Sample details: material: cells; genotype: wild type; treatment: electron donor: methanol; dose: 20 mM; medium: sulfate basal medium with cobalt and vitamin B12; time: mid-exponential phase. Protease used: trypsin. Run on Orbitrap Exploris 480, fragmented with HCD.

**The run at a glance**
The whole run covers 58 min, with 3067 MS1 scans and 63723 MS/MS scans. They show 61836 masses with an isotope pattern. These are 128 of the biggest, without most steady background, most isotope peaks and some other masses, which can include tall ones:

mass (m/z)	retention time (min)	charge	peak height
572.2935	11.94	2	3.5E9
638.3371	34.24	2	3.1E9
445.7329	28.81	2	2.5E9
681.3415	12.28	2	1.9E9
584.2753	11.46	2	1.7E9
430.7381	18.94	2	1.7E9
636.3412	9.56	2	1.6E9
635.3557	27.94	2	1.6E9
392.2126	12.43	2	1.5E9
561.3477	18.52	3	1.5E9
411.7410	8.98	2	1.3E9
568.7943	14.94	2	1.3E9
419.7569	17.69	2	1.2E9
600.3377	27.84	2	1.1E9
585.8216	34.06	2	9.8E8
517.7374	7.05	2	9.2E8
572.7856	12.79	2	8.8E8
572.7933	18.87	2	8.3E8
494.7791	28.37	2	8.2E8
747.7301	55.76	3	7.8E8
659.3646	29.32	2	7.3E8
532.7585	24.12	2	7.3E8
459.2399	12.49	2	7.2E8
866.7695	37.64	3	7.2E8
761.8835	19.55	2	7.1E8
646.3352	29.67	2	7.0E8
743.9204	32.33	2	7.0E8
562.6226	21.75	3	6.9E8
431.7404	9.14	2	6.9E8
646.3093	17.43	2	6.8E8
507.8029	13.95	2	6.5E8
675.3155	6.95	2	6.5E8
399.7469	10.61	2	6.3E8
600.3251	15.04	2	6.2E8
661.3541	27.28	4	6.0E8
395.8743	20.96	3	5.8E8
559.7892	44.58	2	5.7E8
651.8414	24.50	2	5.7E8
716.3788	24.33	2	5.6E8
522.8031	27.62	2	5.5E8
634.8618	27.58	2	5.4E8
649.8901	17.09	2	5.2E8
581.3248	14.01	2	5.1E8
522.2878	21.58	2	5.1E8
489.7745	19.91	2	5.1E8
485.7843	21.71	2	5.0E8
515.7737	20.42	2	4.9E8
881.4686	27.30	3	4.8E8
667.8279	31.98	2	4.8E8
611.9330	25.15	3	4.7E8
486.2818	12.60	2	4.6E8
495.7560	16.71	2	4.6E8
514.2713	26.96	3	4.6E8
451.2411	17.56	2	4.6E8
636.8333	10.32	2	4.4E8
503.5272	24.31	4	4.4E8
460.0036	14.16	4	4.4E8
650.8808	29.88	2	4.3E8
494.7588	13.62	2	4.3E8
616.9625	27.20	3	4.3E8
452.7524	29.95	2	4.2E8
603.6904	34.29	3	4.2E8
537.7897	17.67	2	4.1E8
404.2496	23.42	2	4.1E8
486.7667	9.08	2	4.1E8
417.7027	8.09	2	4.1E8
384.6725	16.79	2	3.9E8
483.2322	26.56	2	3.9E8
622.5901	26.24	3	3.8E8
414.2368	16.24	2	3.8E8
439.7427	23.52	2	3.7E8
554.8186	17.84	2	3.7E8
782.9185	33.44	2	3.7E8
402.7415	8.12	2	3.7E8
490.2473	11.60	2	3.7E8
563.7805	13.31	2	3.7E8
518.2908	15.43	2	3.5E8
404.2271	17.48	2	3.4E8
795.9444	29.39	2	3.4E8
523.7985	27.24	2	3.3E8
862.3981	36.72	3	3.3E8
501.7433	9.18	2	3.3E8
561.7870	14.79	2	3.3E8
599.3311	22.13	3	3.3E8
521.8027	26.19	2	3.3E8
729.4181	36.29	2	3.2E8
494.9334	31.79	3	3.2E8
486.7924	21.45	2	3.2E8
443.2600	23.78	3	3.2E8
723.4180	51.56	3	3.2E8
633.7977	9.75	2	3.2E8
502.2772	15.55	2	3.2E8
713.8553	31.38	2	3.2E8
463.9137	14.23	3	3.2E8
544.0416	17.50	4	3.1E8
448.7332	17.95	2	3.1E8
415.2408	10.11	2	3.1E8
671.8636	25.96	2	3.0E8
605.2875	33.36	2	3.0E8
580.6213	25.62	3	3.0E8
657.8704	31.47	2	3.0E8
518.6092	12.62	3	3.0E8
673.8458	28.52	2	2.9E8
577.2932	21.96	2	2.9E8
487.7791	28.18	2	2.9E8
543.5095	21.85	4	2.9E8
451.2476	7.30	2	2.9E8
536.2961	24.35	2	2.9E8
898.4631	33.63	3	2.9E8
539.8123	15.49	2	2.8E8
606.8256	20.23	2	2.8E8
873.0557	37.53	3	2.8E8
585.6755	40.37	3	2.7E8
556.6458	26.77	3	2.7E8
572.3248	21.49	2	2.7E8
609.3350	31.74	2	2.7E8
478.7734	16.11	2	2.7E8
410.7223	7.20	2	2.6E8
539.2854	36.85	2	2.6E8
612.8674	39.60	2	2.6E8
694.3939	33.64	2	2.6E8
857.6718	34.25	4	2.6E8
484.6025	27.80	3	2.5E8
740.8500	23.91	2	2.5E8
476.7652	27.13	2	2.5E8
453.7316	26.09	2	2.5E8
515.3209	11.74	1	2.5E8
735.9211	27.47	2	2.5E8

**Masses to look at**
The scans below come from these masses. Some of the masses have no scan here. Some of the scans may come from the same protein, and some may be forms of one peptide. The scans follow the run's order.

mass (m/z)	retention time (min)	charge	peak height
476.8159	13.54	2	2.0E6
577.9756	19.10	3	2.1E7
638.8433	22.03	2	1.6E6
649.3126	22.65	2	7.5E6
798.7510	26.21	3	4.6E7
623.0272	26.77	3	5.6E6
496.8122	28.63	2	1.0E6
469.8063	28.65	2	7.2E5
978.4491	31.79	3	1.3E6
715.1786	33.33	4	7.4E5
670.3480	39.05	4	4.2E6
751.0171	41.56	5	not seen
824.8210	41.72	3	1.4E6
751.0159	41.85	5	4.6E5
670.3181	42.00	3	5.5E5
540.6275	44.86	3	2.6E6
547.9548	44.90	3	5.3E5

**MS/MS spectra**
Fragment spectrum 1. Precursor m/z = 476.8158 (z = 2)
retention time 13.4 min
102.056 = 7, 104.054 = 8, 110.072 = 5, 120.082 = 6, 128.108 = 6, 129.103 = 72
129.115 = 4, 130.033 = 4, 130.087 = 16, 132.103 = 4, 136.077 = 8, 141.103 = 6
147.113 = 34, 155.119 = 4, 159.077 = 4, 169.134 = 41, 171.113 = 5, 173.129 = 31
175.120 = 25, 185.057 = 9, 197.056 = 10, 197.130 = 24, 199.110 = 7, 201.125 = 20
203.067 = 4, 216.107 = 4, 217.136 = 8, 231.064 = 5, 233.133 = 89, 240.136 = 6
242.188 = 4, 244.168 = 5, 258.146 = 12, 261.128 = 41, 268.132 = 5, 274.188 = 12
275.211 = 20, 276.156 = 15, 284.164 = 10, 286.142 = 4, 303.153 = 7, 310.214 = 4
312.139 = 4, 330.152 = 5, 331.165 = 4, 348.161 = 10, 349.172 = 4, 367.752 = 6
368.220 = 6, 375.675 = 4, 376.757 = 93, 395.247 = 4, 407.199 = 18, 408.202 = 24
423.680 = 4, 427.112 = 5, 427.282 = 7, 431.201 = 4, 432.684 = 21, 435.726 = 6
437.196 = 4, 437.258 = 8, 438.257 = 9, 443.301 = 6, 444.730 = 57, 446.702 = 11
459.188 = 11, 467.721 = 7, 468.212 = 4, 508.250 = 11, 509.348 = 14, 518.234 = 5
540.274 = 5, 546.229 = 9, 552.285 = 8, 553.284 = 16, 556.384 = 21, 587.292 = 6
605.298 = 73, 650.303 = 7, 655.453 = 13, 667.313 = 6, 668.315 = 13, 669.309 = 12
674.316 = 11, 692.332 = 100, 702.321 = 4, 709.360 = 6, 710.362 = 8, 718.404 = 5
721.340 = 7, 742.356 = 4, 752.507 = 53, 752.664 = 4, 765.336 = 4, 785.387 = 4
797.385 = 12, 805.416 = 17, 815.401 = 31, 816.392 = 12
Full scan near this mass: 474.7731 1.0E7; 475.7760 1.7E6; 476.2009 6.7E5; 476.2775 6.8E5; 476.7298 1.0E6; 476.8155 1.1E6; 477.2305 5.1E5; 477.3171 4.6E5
Marked peaks: 147.113 [y1+], 244.168 [y2+], 443.301 [y4+], 556.384 [y5+], 655.453 [y6+], 752.507 [y7+], 376.757 [y7++], 427.282 [y8++], 201.125 [b2+], 129.103 [y1-H2O+], 130.087 [y1-NH3+], 395.247 [b8-NH3++], 173.129 [a2+], 310.214 [int PVL], 509.348 [int PVLKA]
Possible sequences:
  VTPVLKAPK (99%)
Further peaks fit a co-eluting peptide: M[+15.9949]LSPTMEK [z=2] - 261.128 [b2+], 276.156 [y2+], 348.161 [b3+], 407.199 [y3+], 508.250 [y4+], 605.298 [y5+], 692.332 [y6+], 805.416 [y7+]

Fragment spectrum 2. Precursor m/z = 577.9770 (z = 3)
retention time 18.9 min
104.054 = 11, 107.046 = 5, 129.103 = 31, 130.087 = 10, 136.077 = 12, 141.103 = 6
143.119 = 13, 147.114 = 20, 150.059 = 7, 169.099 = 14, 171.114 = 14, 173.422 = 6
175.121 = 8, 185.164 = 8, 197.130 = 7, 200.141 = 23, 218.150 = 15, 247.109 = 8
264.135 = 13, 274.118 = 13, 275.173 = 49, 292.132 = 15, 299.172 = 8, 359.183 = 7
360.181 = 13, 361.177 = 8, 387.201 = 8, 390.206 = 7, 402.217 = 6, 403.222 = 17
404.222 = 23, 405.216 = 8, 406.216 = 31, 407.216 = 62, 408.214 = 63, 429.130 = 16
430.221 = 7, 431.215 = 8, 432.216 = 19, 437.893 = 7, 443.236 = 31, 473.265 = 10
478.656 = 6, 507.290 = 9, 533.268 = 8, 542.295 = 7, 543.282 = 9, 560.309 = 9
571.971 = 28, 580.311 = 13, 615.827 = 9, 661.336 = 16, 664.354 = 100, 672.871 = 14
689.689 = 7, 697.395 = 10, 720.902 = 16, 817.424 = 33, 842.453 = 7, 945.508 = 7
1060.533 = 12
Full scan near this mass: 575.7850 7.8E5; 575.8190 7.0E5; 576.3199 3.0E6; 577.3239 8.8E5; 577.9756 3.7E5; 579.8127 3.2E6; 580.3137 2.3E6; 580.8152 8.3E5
Marked peaks: 175.121 [y1+], 404.222 [y4+], 533.268 [y5+], 661.336 [y6+], 817.424 [y8+], 945.508 [y9+], 473.265 [y9++], 1060.533 [y10+], 580.311 [y11++], 615.827 [y12++], 664.354 [y13++], 720.902 [y14++], 292.132 [b2+], 405.216 [b3+], 274.118 [b2-H2O+], 387.201 [b3-H2O+], 264.135 [a2+], 571.971 [p-H2O+++], 136.077 [imm(Y)]
Possible sequences:
  QYIPAVDKGVQESAAR (99%)

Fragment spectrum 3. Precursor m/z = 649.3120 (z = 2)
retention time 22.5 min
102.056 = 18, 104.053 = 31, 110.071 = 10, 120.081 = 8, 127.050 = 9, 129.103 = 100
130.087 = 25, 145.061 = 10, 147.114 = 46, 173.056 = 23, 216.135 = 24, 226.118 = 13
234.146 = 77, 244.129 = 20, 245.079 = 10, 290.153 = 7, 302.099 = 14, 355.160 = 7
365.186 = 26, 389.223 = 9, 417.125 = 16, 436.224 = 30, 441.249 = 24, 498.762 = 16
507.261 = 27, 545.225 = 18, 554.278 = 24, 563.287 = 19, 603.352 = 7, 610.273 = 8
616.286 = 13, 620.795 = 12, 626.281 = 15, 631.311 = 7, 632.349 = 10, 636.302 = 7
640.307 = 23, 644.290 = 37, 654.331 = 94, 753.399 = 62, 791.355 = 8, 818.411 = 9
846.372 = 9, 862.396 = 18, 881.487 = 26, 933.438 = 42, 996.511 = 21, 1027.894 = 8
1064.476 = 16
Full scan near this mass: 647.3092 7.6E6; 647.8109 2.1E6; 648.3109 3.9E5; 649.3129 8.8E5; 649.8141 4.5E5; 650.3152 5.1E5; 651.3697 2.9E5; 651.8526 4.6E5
Marked peaks: 147.114 [y1+], 234.146 [y2+], 365.186 [y3+], 436.224 [y4+], 507.261 [y5+], 654.331 [y6+], 753.399 [y7+], 881.487 [y8+], 441.249 [y8++], 996.511 [y9+], 498.762 [y9++], 563.287 [y10++], 620.795 [y11++], 173.056 [b2+], 302.099 [b3+], 417.125 [b4+], 545.225 [b5+], 644.290 [b6+], 791.355 [b7+], 862.396 [b8+], 933.438 [b9+], 1064.476 [b10+], 129.103 [y1-H2O+], 130.087 [y1-NH3+], 216.135 [y2-H2O+], 554.278 [y10-H2O++], 626.281 [b6-H2O+], 145.061 [a2+], 640.307 [p-H2O++], 244.129 [int DK], 245.079 [int DE], 290.153 [int FAA], 102.056 [imm(E)], 104.053 [imm(M)], 120.081 [imm(F)]
Possible sequences:
  GDEDKVFAAMSK (99%)

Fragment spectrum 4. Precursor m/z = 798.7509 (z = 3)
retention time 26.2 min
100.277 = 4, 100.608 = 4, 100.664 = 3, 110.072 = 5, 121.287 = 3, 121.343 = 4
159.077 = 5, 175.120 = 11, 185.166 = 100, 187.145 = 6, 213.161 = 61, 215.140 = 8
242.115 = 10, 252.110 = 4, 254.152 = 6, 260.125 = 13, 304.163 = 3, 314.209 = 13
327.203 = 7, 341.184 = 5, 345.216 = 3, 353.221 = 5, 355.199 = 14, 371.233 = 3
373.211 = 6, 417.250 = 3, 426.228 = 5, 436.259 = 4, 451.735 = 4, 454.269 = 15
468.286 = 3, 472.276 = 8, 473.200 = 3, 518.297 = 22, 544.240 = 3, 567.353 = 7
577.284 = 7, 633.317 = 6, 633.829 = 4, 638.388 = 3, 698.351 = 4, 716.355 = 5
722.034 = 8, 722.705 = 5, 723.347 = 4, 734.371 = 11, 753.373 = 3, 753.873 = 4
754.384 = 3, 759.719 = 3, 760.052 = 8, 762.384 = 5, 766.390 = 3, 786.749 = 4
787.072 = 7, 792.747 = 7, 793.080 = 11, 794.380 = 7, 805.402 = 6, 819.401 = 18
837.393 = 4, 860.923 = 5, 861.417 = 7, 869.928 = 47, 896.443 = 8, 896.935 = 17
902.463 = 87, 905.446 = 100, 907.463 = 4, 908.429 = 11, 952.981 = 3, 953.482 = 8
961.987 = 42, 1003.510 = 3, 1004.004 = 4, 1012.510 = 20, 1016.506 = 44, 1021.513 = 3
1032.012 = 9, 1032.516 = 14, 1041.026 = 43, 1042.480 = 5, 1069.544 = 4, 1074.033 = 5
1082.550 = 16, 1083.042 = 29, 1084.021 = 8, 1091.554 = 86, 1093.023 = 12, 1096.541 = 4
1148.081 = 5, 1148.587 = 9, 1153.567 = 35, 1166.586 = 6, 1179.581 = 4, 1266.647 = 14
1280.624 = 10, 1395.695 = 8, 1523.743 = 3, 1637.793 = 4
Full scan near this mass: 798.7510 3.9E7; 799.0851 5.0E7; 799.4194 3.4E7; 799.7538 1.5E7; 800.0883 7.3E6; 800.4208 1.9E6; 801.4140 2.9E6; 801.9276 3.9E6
Marked peaks: 175.120 [y1+], 304.163 [y2+], 417.250 [y3+], 518.297 [y4+], 633.317 [y5+], 734.371 [y6+], 805.402 [y7+], 902.463 [y8+], 451.735 [y8++], 1016.506 [y9+], 1153.567 [y10+], 577.284 [y10++], 1266.647 [y11+], 633.829 [y11++], 1395.695 [y12+], 698.351 [y12++], 1523.743 [y13+], 762.384 [y13++], 1637.793 [y14+], 819.401 [y14++], 869.928 [y15++], 905.446 [y16++], 961.987 [y17++], 1012.510 [y18++], 1041.026 [y19++], 1091.554 [y20++], 1148.081 [y21++], 213.161 [b2+], 314.209 [b3+], 371.233 [b4+], 472.276 [b5+], 716.355 [y6-H2O+], 753.373 [y13-H2O++], 753.873 [y13-NH3++], 860.923 [y15-H2O++], 861.417 [y15-NH3++], 896.443 [y16-H2O++], 896.935 [y16-NH3++], 952.981 [y17-H2O++], 953.482 [y17-NH3++], 1003.510 [y18-H2O++], 1004.004 [y18-NH3++], 1032.012 [y19-H2O++], 1032.516 [y19-NH3++], 1082.550 [y20-H2O++], 1083.042 [y20-NH3++], 353.221 [b4-H2O+], 454.269 [b5-H2O+], 567.353 [b6-H2O+], 638.388 [b7-H2O+], 185.166 [a2+], 792.747 [p-H2O+++], 793.080 [p-NH3+++], 159.077 [int TG], 187.145 [int LT-CO], 215.140 [int LT], 242.115 [int TGT-H2O], 252.110 [int HN], 260.125 [int TGT], 373.211 [int LTGT], 473.200 [int TNQE], 110.072 [imm(H)], 1148.587 [y21++ isotope]
Possible sequences:
  VLTGTIATNQELHNPATDTLER (99%)

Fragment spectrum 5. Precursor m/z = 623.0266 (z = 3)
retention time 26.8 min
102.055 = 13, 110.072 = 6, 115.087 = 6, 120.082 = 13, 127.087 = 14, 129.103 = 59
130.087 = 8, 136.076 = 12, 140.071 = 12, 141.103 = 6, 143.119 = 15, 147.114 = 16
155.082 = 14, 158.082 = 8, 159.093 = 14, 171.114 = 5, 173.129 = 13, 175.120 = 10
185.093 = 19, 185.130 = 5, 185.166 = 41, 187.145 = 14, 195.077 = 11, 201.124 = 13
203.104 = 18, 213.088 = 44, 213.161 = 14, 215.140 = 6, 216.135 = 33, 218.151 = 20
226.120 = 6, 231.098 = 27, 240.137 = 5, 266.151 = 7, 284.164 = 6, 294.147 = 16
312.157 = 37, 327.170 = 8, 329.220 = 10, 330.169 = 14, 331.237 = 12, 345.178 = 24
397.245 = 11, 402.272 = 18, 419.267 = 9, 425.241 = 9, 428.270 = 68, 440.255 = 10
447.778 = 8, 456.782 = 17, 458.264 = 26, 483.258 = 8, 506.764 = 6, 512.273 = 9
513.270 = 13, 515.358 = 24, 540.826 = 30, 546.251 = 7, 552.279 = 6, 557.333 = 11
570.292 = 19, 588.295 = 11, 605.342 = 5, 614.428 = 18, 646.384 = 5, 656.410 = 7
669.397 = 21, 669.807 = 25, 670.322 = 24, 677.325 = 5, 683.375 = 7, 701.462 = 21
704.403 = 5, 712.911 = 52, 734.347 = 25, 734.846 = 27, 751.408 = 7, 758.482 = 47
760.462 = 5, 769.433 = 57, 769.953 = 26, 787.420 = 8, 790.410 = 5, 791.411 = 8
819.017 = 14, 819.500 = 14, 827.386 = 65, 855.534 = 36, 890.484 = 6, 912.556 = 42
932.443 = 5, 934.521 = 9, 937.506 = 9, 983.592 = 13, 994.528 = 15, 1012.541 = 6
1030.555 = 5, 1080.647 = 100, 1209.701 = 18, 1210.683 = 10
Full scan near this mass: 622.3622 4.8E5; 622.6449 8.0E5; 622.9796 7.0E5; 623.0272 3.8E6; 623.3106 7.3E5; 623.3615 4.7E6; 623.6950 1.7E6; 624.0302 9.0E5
Marked peaks: 147.114 [y1+], 218.151 [y2+], 331.237 [y3+], 402.272 [y4+], 515.358 [y5+], 614.428 [y6+], 701.462 [y7+], 758.482 [y8+], 855.534 [y9+], 428.270 [y9++], 912.556 [y10+], 456.782 [y10++], 983.592 [y11+], 1080.647 [y12+], 540.826 [y12++], 1209.701 [y13+], 605.342 [y13++], 669.397 [y14++], 712.911 [y15++], 231.098 [b2+], 330.169 [b3+], 787.420 [b7+], 1012.541 [b10+], 506.764 [b10++], 129.103 [y1-H2O+], 130.087 [y1-NH3+], 201.124 [y2-NH3+], 419.267 [y9-H2O++], 447.778 [y10-H2O++], 704.403 [y15-NH3++], 760.462 [y16-H2O++], 213.088 [b2-H2O+], 312.157 [b3-H2O+], 425.241 [b4-H2O+], 512.273 [b5-H2O+], 937.506 [b9-H2O+], 994.528 [b10-H2O+], 102.055 [a1+], 203.104 [a2+], 127.087 [int GP-CO], 155.082 [int GP], 185.130 [int IA], 185.166 [int VI-CO], 213.161 [int VI], 216.135 [int SK], 226.120 [int PAG], 327.170 [int SKE-H2O], 329.220 [int ISK], 345.178 [int SKE], 458.264 [int ISKE]
Possible sequences:
  ETVISKEPAGPGSVIALAK (99%)

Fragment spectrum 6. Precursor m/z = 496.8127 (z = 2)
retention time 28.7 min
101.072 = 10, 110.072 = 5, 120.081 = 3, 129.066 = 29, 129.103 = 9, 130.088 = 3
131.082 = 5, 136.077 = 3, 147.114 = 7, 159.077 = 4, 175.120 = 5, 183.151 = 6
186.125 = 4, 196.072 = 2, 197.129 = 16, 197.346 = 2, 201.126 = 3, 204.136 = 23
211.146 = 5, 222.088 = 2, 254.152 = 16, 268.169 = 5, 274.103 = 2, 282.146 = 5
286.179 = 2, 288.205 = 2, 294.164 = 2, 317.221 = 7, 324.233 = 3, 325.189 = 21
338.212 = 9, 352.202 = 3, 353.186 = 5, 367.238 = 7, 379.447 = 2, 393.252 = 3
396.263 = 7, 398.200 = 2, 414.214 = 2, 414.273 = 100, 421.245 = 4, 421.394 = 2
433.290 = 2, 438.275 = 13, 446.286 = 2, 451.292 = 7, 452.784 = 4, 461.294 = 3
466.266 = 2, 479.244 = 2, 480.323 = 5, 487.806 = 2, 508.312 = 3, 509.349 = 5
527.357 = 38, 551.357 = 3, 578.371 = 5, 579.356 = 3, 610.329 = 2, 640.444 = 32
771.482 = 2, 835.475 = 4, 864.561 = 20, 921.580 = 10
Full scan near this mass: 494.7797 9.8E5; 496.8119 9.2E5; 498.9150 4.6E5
Marked peaks: 147.114 [y1+], 204.136 [y2+], 317.221 [y3+], 414.273 [y4+], 527.357 [y5+], 640.444 [y6+], 864.561 [y8+], 921.580 [y9+], 461.294 [y9++], 129.066 [b2+], 353.186 [b4+], 466.266 [b5+], 579.356 [b6+], 129.103 [y1-H2O+], 130.088 [y1-NH3+], 186.125 [y2-H2O+], 396.263 [y4-H2O+], 452.784 [y9-NH3++], 222.088 [b3-H2O+], 771.482 [b8-H2O+], 101.072 [a2+], 325.189 [a4+], 438.275 [a5+], 551.357 [a6+], 487.806 [p-H2O++], 183.151 [int LP-CO], 211.146 [int LP], 268.169 [int PLG], 282.146 [int GQ[-17.0265]I], 324.233 [int LLP], 338.212 [int Q[-17.0265]IL], 451.292 [int Q[-17.0265]ILL]
Possible sequences:
  AGQ[-17.0265]ILLPLGK (75%)

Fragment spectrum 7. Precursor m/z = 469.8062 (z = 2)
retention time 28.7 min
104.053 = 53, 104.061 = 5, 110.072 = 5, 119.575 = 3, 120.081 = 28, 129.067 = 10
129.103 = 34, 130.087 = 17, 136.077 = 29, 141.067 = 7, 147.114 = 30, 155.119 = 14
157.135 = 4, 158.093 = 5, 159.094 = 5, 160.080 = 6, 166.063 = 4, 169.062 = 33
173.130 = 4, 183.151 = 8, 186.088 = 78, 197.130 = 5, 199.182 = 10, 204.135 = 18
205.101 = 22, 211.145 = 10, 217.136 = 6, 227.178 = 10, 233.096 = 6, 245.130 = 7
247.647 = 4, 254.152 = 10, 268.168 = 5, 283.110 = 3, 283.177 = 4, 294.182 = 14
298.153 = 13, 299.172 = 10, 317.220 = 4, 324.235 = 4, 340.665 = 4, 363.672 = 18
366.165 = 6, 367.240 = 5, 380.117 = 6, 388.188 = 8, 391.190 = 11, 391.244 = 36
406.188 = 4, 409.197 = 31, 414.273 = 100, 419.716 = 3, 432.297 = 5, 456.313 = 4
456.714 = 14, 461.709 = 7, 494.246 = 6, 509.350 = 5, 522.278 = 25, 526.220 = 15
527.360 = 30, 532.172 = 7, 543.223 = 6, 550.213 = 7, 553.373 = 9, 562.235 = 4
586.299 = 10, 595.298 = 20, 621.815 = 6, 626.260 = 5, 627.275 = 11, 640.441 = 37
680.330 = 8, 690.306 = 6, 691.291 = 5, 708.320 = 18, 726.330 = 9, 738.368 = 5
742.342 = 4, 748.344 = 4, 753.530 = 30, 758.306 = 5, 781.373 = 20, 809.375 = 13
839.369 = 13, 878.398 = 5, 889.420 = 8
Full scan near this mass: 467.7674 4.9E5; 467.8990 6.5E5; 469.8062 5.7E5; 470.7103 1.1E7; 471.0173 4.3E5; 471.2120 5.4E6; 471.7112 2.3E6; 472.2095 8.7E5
Marked peaks: 147.114 [y1+], 204.135 [y2+], 317.220 [y3+], 414.273 [y4+], 527.360 [y5+], 640.441 [y6+], 753.530 [y7+], 186.088 [b2+], 299.172 [b3+], 129.103 [y1-H2O+], 130.087 [y1-NH3+], 169.062 [b2-NH3+], 158.093 [a2+], 268.168 [int PLG]
Possible sequences:
  GQILLPLGK (99%)

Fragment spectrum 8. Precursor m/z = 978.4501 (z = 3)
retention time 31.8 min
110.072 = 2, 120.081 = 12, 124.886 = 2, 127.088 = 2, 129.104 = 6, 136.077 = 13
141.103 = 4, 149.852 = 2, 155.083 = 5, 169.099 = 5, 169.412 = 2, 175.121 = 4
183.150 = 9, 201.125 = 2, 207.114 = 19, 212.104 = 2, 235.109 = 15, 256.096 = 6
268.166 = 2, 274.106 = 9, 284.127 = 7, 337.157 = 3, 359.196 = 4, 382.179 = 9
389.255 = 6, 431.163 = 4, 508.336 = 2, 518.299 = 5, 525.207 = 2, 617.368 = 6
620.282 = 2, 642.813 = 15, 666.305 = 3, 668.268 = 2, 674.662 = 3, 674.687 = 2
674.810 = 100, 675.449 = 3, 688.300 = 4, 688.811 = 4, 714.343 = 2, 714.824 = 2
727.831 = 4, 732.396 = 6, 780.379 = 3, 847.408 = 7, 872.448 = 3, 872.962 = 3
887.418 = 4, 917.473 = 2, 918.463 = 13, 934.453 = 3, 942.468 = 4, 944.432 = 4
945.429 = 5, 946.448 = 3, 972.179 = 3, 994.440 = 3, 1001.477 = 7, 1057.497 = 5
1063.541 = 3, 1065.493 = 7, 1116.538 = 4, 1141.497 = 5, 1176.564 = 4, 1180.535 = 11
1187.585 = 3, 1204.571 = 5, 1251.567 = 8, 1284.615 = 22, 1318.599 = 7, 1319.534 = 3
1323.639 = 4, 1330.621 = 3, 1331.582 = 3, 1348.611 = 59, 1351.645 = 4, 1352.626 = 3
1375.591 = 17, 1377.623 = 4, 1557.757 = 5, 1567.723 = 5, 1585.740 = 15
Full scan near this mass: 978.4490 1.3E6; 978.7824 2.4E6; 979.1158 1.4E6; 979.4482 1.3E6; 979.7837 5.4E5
Marked peaks: 175.121 [y1+], 389.255 [y3+], 518.299 [y4+], 617.368 [y5+], 732.396 [y6+], 918.463 [y8+], 1065.493 [y9+], 1180.535 [y10+], 1251.567 [y11+], 1348.611 [y12+], 674.810 [y12++], 235.109 [b2+], 382.179 [b3+], 944.432 [b8+], 1375.591 [b13+], 688.300 [b13++], 1585.740 [b15+], 1284.615 [y12-CH4SO+], 1330.621 [y12-H2O+], 1331.582 [y12-NH3+], 642.813 [y12-CH4SO++], 666.305 [y12-NH3++], 727.831 [b14-H2O++], 1567.723 [b15-H2O+], 207.114 [a2+], 127.088 [int GP-CO], 141.103 [int PA-CO], 155.083 [int GP], 169.099 [int PA], 268.166 [int GPI], 284.127 [int EGP], 431.163 [int PADM[+15.9949]], 120.081 [imm(F)], 136.077 [imm(Y)], 945.429 [b8+ isotope]
Possible sequences:
  AYFFDDKGGSTEGPIPADM[+15.9949]ADDVETLR (99%)

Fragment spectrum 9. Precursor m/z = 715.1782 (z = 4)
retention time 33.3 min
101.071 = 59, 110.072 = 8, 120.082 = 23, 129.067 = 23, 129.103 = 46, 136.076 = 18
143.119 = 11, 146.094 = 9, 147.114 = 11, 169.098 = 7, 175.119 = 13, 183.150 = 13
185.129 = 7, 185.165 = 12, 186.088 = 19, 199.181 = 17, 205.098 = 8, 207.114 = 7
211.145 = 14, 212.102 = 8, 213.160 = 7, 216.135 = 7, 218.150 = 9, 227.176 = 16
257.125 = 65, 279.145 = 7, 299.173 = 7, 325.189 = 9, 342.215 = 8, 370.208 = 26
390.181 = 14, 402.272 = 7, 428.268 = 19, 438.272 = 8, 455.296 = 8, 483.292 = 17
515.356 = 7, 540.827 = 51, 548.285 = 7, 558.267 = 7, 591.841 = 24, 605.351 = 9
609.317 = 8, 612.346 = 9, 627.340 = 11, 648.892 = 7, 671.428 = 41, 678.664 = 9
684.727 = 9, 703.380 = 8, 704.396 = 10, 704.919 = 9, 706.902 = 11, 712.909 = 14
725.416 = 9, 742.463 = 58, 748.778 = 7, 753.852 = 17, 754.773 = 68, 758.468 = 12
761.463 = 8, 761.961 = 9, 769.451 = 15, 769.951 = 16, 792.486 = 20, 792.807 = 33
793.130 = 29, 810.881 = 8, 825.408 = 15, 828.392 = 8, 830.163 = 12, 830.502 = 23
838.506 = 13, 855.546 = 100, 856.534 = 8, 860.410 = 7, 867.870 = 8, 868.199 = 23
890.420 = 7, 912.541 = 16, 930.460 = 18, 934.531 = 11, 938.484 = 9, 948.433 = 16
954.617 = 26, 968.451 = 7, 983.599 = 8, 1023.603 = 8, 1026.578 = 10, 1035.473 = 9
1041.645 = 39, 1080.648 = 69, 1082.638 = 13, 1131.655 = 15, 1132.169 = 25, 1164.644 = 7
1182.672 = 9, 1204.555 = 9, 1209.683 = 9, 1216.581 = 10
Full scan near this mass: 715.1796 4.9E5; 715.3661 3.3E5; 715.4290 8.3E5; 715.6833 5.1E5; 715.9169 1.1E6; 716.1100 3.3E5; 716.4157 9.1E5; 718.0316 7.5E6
Relative to scan 5, the neutral mass is about 990.63 Da heavier. The peaks in common include scan 5's y9++, y10+, y11+, y12+, y12++, y13+, y13++ and y15++.
Marked peaks: 147.114 [y1+], 218.150 [y2+], 402.272 [y4+], 515.356 [y5+], 758.468 [y8+], 855.546 [y9+], 428.268 [y9++], 912.541 [y10+], 983.599 [y11+], 1080.648 [y12+], 540.827 [y12++], 1209.683 [y13+], 605.351 [y13++], 712.909 [y15++], 769.451 [y16++], 1026.578 [y21++], 684.727 [y21+++], 1131.655 [y23++], 754.773 [y23+++], 830.163 [y25+++], 867.870 [y26+++], 129.067 [b2+], 257.125 [b3+], 370.208 [b4+], 483.292 [b5+], 129.103 [y1-H2O+], 838.506 [y9-NH3+], 704.396 [y15-NH3++], 101.071 [a2+], 342.215 [a4+], 455.296 [a5+], 169.098 [int PA], 183.150 [int LP-CO], 185.129 [int IA], 185.165 [int VI-CO], 186.088 [int GQ], 199.181 [int IL-CO], 211.145 [int LP], 212.102 [int GPG], 213.160 [int VI], 216.135 [int SK], 227.176 [int IL], 299.173 [int GQI], 769.951 [y16++ isotope], 830.502 [y25+++ isotope], 868.199 [y26+++ isotope]
Possible sequences:
  AGQILLPLGKETVISKEPAGPGSVIALAK (99%)

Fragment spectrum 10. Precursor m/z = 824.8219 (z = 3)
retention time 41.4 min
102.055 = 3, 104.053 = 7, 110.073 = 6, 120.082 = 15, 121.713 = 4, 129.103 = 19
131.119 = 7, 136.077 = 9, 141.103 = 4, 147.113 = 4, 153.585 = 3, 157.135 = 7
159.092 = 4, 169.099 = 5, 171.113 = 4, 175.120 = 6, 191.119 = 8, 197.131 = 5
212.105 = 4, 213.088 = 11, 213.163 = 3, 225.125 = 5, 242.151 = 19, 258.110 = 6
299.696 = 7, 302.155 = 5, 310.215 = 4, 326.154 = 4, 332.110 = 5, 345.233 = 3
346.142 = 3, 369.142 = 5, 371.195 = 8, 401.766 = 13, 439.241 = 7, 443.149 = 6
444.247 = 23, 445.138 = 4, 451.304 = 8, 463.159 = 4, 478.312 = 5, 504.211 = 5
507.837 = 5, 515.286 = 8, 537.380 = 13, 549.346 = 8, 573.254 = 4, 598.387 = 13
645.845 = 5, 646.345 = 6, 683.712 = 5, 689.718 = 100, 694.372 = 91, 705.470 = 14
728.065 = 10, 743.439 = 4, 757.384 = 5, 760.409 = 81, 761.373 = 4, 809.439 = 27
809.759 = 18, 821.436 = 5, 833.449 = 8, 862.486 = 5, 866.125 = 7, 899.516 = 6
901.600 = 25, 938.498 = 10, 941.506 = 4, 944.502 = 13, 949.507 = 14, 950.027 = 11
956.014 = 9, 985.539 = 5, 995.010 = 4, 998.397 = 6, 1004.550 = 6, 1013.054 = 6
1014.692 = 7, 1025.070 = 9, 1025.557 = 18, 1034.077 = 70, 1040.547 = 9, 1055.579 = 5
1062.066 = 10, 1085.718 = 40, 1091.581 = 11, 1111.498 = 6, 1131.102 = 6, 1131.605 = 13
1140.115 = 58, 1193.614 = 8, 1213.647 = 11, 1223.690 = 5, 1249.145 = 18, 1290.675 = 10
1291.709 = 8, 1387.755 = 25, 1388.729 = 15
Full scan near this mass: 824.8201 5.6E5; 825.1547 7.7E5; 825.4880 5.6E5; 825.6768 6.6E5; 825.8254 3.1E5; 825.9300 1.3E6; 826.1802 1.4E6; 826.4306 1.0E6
Marked peaks: 147.113 [y1+], 444.247 [y4+], 515.286 [y5+], 949.507 [y9+], 1290.675 [y12+], 645.845 [y12++], 1387.755 [y13+], 694.372 [y13++], 1025.070 [y20++], 537.380 [b5+], 705.470 [b7+], 401.766 [b8++], 901.600 [b9+], 451.304 [b9++], 507.837 [b10++], 1085.718 [b11+], 129.103 [y1-H2O+], 310.215 [int VIP], 326.154 [int PPM], 439.241 [int PPMI], 549.346 [int PAPVLA], 102.055 [imm(E)], 104.053 [imm(M)], 136.077 [imm(Y)], 646.345 [y12++ isotope]
Possible sequences:
  KPVVIPAPVLAPPMISYALAPAEK (99%)

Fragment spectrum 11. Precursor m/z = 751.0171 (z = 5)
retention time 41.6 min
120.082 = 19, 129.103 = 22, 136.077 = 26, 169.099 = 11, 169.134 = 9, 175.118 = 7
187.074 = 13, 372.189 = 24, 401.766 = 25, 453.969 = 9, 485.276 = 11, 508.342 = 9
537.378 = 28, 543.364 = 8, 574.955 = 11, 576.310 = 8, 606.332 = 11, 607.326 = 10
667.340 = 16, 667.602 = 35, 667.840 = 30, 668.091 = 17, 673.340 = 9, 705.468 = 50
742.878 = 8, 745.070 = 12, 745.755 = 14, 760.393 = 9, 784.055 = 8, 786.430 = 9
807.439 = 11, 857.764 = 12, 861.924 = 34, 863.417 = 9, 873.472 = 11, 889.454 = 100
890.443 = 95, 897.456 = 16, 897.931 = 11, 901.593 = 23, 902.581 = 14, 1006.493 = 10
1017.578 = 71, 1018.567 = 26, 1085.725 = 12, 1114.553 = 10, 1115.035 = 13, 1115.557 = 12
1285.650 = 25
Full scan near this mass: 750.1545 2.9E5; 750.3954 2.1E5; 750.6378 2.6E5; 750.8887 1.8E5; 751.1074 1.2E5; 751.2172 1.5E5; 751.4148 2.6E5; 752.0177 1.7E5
Against scan 10, the neutral mass is about 1278.61 Da heavier. Recurring here: scan 10's b5+, b7+, b8++, b9+ and b11+.
Marked peaks: 861.924 [y16++], 574.955 [y16+++], 897.456 [y17++], 1114.553 [y21++], 889.454 [y25+++], 537.378 [b5+], 705.468 [b7+], 401.766 [b8++], 901.593 [b9+], 1085.725 [b11+], 543.364 [b11++], 129.103 [y1-H2O+], 120.082 [imm(F)], 136.077 [imm(Y)]
Possible sequences:
  KPVVIPAPVLAPPMISYALAPAEKGDEDKVFAAMSK (60%)

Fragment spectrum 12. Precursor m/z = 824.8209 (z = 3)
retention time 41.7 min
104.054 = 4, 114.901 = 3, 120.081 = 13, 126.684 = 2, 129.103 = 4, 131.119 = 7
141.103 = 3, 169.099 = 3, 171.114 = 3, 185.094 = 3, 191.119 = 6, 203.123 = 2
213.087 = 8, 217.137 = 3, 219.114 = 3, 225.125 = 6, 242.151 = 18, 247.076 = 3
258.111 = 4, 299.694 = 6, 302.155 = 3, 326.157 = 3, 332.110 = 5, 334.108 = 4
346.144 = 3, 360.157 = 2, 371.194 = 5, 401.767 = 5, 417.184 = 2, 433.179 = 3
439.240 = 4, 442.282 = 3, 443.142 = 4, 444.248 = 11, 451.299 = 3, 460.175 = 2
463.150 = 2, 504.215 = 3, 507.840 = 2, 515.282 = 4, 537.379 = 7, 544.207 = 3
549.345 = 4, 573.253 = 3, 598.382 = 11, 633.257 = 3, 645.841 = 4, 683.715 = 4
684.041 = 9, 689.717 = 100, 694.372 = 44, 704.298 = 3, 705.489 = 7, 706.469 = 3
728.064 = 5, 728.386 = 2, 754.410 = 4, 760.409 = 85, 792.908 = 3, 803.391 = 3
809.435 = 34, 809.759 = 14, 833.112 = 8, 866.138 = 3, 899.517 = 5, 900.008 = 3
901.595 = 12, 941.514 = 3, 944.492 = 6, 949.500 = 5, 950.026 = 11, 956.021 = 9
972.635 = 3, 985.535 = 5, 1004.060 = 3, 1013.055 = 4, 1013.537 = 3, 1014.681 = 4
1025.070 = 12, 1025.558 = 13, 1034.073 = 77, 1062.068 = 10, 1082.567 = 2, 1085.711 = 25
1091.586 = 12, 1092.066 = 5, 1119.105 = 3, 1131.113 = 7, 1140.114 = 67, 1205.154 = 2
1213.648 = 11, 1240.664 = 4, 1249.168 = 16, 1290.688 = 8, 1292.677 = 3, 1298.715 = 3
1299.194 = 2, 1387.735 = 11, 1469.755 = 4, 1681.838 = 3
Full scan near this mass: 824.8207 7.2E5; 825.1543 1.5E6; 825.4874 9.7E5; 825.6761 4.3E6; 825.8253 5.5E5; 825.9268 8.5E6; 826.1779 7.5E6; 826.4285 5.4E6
The same precursor as scan 10 and at about the same time. The peaks in common include that scan's y4+, y5+, y9+, y12+, y12++, y13+, y13++ and y20++.
Marked peaks: 444.248 [y4+], 515.282 [y5+], 949.500 [y9+], 1290.688 [y12+], 645.841 [y12++], 1387.735 [y13+], 694.372 [y13++], 1025.070 [y20++], 537.379 [b5+], 401.767 [b8++], 901.595 [b9+], 451.299 [b9++], 1014.681 [b10+], 507.840 [b10++], 1085.711 [b11+], 129.103 [y1-H2O+], 104.054 [imm(M)]
Possible sequences:
  KPVVIPAPVLAPPMISYALAPAEK (90%)
Further peaks fit a co-eluting peptide: IQESDMVAFPDPATFQLVAWRPSDRPVAR [z=4] - 242.151 [b2+], 371.194 [b3+], 442.282 [y4+], 573.253 [b5+], 598.382 [y5+], 704.298 [b6+]

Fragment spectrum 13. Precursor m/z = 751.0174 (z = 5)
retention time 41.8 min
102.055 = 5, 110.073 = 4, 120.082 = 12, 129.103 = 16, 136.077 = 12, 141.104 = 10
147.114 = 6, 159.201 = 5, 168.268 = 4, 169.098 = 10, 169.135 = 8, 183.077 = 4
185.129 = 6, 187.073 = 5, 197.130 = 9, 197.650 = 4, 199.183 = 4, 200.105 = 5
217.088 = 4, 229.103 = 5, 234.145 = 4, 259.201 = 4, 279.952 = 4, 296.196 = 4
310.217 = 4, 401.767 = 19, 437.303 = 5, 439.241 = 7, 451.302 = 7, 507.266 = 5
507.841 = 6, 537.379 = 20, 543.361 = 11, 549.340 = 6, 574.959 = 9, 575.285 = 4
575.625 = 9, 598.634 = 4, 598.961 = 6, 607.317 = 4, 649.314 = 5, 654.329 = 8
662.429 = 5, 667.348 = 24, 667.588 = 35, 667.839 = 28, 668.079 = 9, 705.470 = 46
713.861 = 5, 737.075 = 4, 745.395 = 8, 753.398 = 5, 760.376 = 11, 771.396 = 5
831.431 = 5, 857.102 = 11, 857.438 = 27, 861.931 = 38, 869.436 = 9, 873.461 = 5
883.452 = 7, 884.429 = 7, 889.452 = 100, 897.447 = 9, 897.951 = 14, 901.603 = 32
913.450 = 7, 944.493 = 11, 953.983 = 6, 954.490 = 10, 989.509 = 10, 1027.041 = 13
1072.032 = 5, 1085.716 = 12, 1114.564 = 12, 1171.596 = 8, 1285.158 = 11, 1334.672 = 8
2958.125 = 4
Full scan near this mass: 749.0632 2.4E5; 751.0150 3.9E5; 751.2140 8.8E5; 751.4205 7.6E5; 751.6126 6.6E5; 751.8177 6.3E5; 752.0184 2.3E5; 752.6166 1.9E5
Against scan 10, this peptide measures about 1278.61 Da heavier. The peaks in common include that scan's b5+, b7+, b8++, b9+, b9++, b10++, b11+ and y1+. Moved by the same mass, divided by the ion's charge: that scan's y12++ to 1285.158 (y24++ here).
Marked peaks: 147.114 [y1+], 234.145 [y2+], 507.266 [y5+], 654.329 [y6+], 753.398 [y7+], 649.314 [y12++], 861.931 [y16++], 574.959 [y16+++], 897.447 [y17++], 598.634 [y17+++], 953.983 [y18++], 989.509 [y19++], 1114.564 [y21++], 1285.158 [y24++], 857.102 [y24+++], 889.452 [y25+++], 537.379 [b5+], 705.470 [b7+], 401.767 [b8++], 901.603 [b9+], 451.302 [b9++], 507.841 [b10++], 1085.716 [b11+], 543.361 [b11++], 129.103 [y1-H2O+], 141.104 [int PA-CO], 169.098 [int PA], 169.135 [int PV-CO], 185.129 [int LA], 197.130 [int PV], 229.103 [int PM], 310.217 [int VIP], 439.241 [int PPMI], 102.055 [imm(E)], 120.082 [imm(F)], 136.077 [imm(Y)], 857.438 [y24+++ isotope], 897.951 [y17++ isotope], 954.490 [y18++ isotope]
Possible sequences:
  KPVVIPAPVLAPPMISYALAPAEKGDEDKVFAAMSK (99%)

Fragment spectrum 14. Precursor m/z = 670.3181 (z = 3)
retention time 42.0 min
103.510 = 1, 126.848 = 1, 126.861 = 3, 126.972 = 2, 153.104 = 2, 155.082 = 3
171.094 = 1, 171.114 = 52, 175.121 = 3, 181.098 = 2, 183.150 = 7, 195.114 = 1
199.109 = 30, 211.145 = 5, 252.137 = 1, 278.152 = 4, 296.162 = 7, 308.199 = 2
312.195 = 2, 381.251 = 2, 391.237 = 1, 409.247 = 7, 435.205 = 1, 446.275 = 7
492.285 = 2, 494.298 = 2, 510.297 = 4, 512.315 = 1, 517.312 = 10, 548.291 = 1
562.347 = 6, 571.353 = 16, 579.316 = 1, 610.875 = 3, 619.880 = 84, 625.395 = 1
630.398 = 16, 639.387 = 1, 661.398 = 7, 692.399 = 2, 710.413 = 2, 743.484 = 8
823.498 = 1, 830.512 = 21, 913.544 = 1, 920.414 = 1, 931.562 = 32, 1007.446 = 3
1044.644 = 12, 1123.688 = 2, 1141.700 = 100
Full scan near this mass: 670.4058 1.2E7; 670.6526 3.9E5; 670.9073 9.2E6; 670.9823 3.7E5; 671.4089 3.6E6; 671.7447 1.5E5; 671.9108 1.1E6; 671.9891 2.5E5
Marked peaks: 175.121 [y1+], 435.205 [y3+], 548.291 [y4+], 920.414 [y7+], 1007.446 [y8+]
Possible sequences:
  ETMIEEVAVSDEQLMER (50%)
Further peaks fit a co-eluting peptide: TPPLTSILAGITR [z=2] - 199.109 [b2+], 296.162 [b3+], 409.247 [b4+], 446.275 [y4+], 510.297 [b5+], 517.312 [y5+], 630.398 [y6+], 710.413 [b7+], 743.484 [y7+], 823.498 [b8+], 830.512 [y8+], 931.562 [y9+], 1044.644 [y10+], 1141.700 [y11+]

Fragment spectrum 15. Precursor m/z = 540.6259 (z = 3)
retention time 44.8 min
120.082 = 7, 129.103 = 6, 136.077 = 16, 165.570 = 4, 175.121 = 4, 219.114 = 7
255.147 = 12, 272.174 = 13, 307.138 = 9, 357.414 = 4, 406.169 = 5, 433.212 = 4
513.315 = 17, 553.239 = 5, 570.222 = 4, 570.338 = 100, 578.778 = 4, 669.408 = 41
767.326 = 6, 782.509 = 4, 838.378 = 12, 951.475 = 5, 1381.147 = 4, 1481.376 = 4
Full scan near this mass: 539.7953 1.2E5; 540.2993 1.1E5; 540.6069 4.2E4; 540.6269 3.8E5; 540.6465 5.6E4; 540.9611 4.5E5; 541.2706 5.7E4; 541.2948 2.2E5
Marked peaks: 175.121 [y1+], 272.174 [y2+], 513.315 [y5+], 570.338 [y6+], 669.408 [y7+], 406.169 [b5+], 553.239 [b6+], 767.326 [b8+], 838.378 [b9+], 951.475 [b10+], 255.147 [y2-NH3+], 219.114 [int AF], 433.212 [int AFVD], 120.082 [imm(F)], 136.077 [imm(Y)]
Possible sequences:
  GGGYAFVDAIVGGAIPR (99%)

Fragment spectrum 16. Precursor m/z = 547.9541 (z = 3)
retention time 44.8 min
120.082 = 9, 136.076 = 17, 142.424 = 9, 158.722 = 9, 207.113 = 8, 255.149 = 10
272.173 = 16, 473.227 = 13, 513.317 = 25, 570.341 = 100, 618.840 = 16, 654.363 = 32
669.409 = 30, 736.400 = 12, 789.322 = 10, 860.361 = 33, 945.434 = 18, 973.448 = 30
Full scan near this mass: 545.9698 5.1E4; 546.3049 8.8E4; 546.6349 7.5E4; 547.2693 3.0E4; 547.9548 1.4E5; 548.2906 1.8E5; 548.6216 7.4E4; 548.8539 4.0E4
Compared with scan 15, this peptide measures about 21.98 Da heavier. Recurring here: that scan's y2+, y5+, y6+ and y7+. Moved by the same mass: that scan's b8+ to 789.322, b9+ to 860.361, b10+ to 973.448.
Marked peaks: 272.173 [y2+], 513.317 [y5+], 570.341 [y6+], 669.409 [y7+], 618.840 [y12++], 654.363 [y13++], 789.322 [b8+], 860.361 [b9+], 973.448 [b10+], 255.149 [y2-NH3+], 120.082 [imm(F)], 136.076 [imm(Y)]
Possible sequences:
  GGGYAFVDAIVGGAIPR, carrying a sodium ion in place of a proton (+21.982 Da) at an undetermined site (90%)

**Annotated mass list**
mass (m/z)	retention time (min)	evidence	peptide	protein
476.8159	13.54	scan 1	VTPVLKAPK	Elongation factor G (A0A4P6HPS9)
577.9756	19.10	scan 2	QYIPAVDKGVQESAAR	Elongation factor G (A0A4P6HPS9)
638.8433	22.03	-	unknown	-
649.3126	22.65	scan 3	GDEDKVFAAMSK	Elongation factor G (A0A4P6HPS9)
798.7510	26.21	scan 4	VLTGTIATNQELHNPATDTLER	Elongation factor G (A0A4P6HPS9)
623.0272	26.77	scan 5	ETVISKEPAGPGSVIALAK	Elongation factor G (A0A4P6HPS9)
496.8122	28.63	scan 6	AGQ[-17.0265]ILLPLGK (uncertain)	Elongation factor G (A0A4P6HPS9), if the peptide is right
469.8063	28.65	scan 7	GQILLPLGK	Elongation factor G (A0A4P6HPS9)
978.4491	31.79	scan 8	AYFFDDKGGSTEGPIPADM[+15.9949]ADDVETLR	Elongation factor G (A0A4P6HPS9)
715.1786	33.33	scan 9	AGQILLPLGKETVISKEPAGPGSVIALAK	Elongation factor G (A0A4P6HPS9)
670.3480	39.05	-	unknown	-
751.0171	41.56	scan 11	KPVVIPAPVLAPPMISYALAPAEKGDEDKVFAAMSK (uncertain)	Elongation factor G (A0A4P6HPS9), if the peptide is right
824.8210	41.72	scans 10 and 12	KPVVIPAPVLAPPMISYALAPAEK	Elongation factor G (A0A4P6HPS9)
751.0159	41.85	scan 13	KPVVIPAPVLAPPMISYALAPAEKGDEDKVFAAMSK	Elongation factor G (A0A4P6HPS9)
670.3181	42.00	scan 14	ETMIEEVAVSDEQLMER (only a guess)	Elongation factor G (A0A4P6HPS9), if the peptide is right
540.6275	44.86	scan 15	GGGYAFVDAIVGGAIPR	Elongation factor G (A0A4P6HPS9)
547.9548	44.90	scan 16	GGGYAFVDAIVGGAIPR and a sodium ion in place of a proton (+21.982 Da), position not fixed by the fragments	Elongation factor G (A0A4P6HPS9)

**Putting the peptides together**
- Scans 1, 2, 3, 4, 5, 7, 8, 9, 10, 12, 13, 15 and 16: 11 peptides of Elongation factor G (C3Y92_19550, A0A4P6HPS9, Solidesulfovibrio carbinolicus). These scans cover residues 181-207, 323-373, 388-423, 465-473 and 513-545 of its 689 residues. Scans 6, 11 and 14 may belong here too.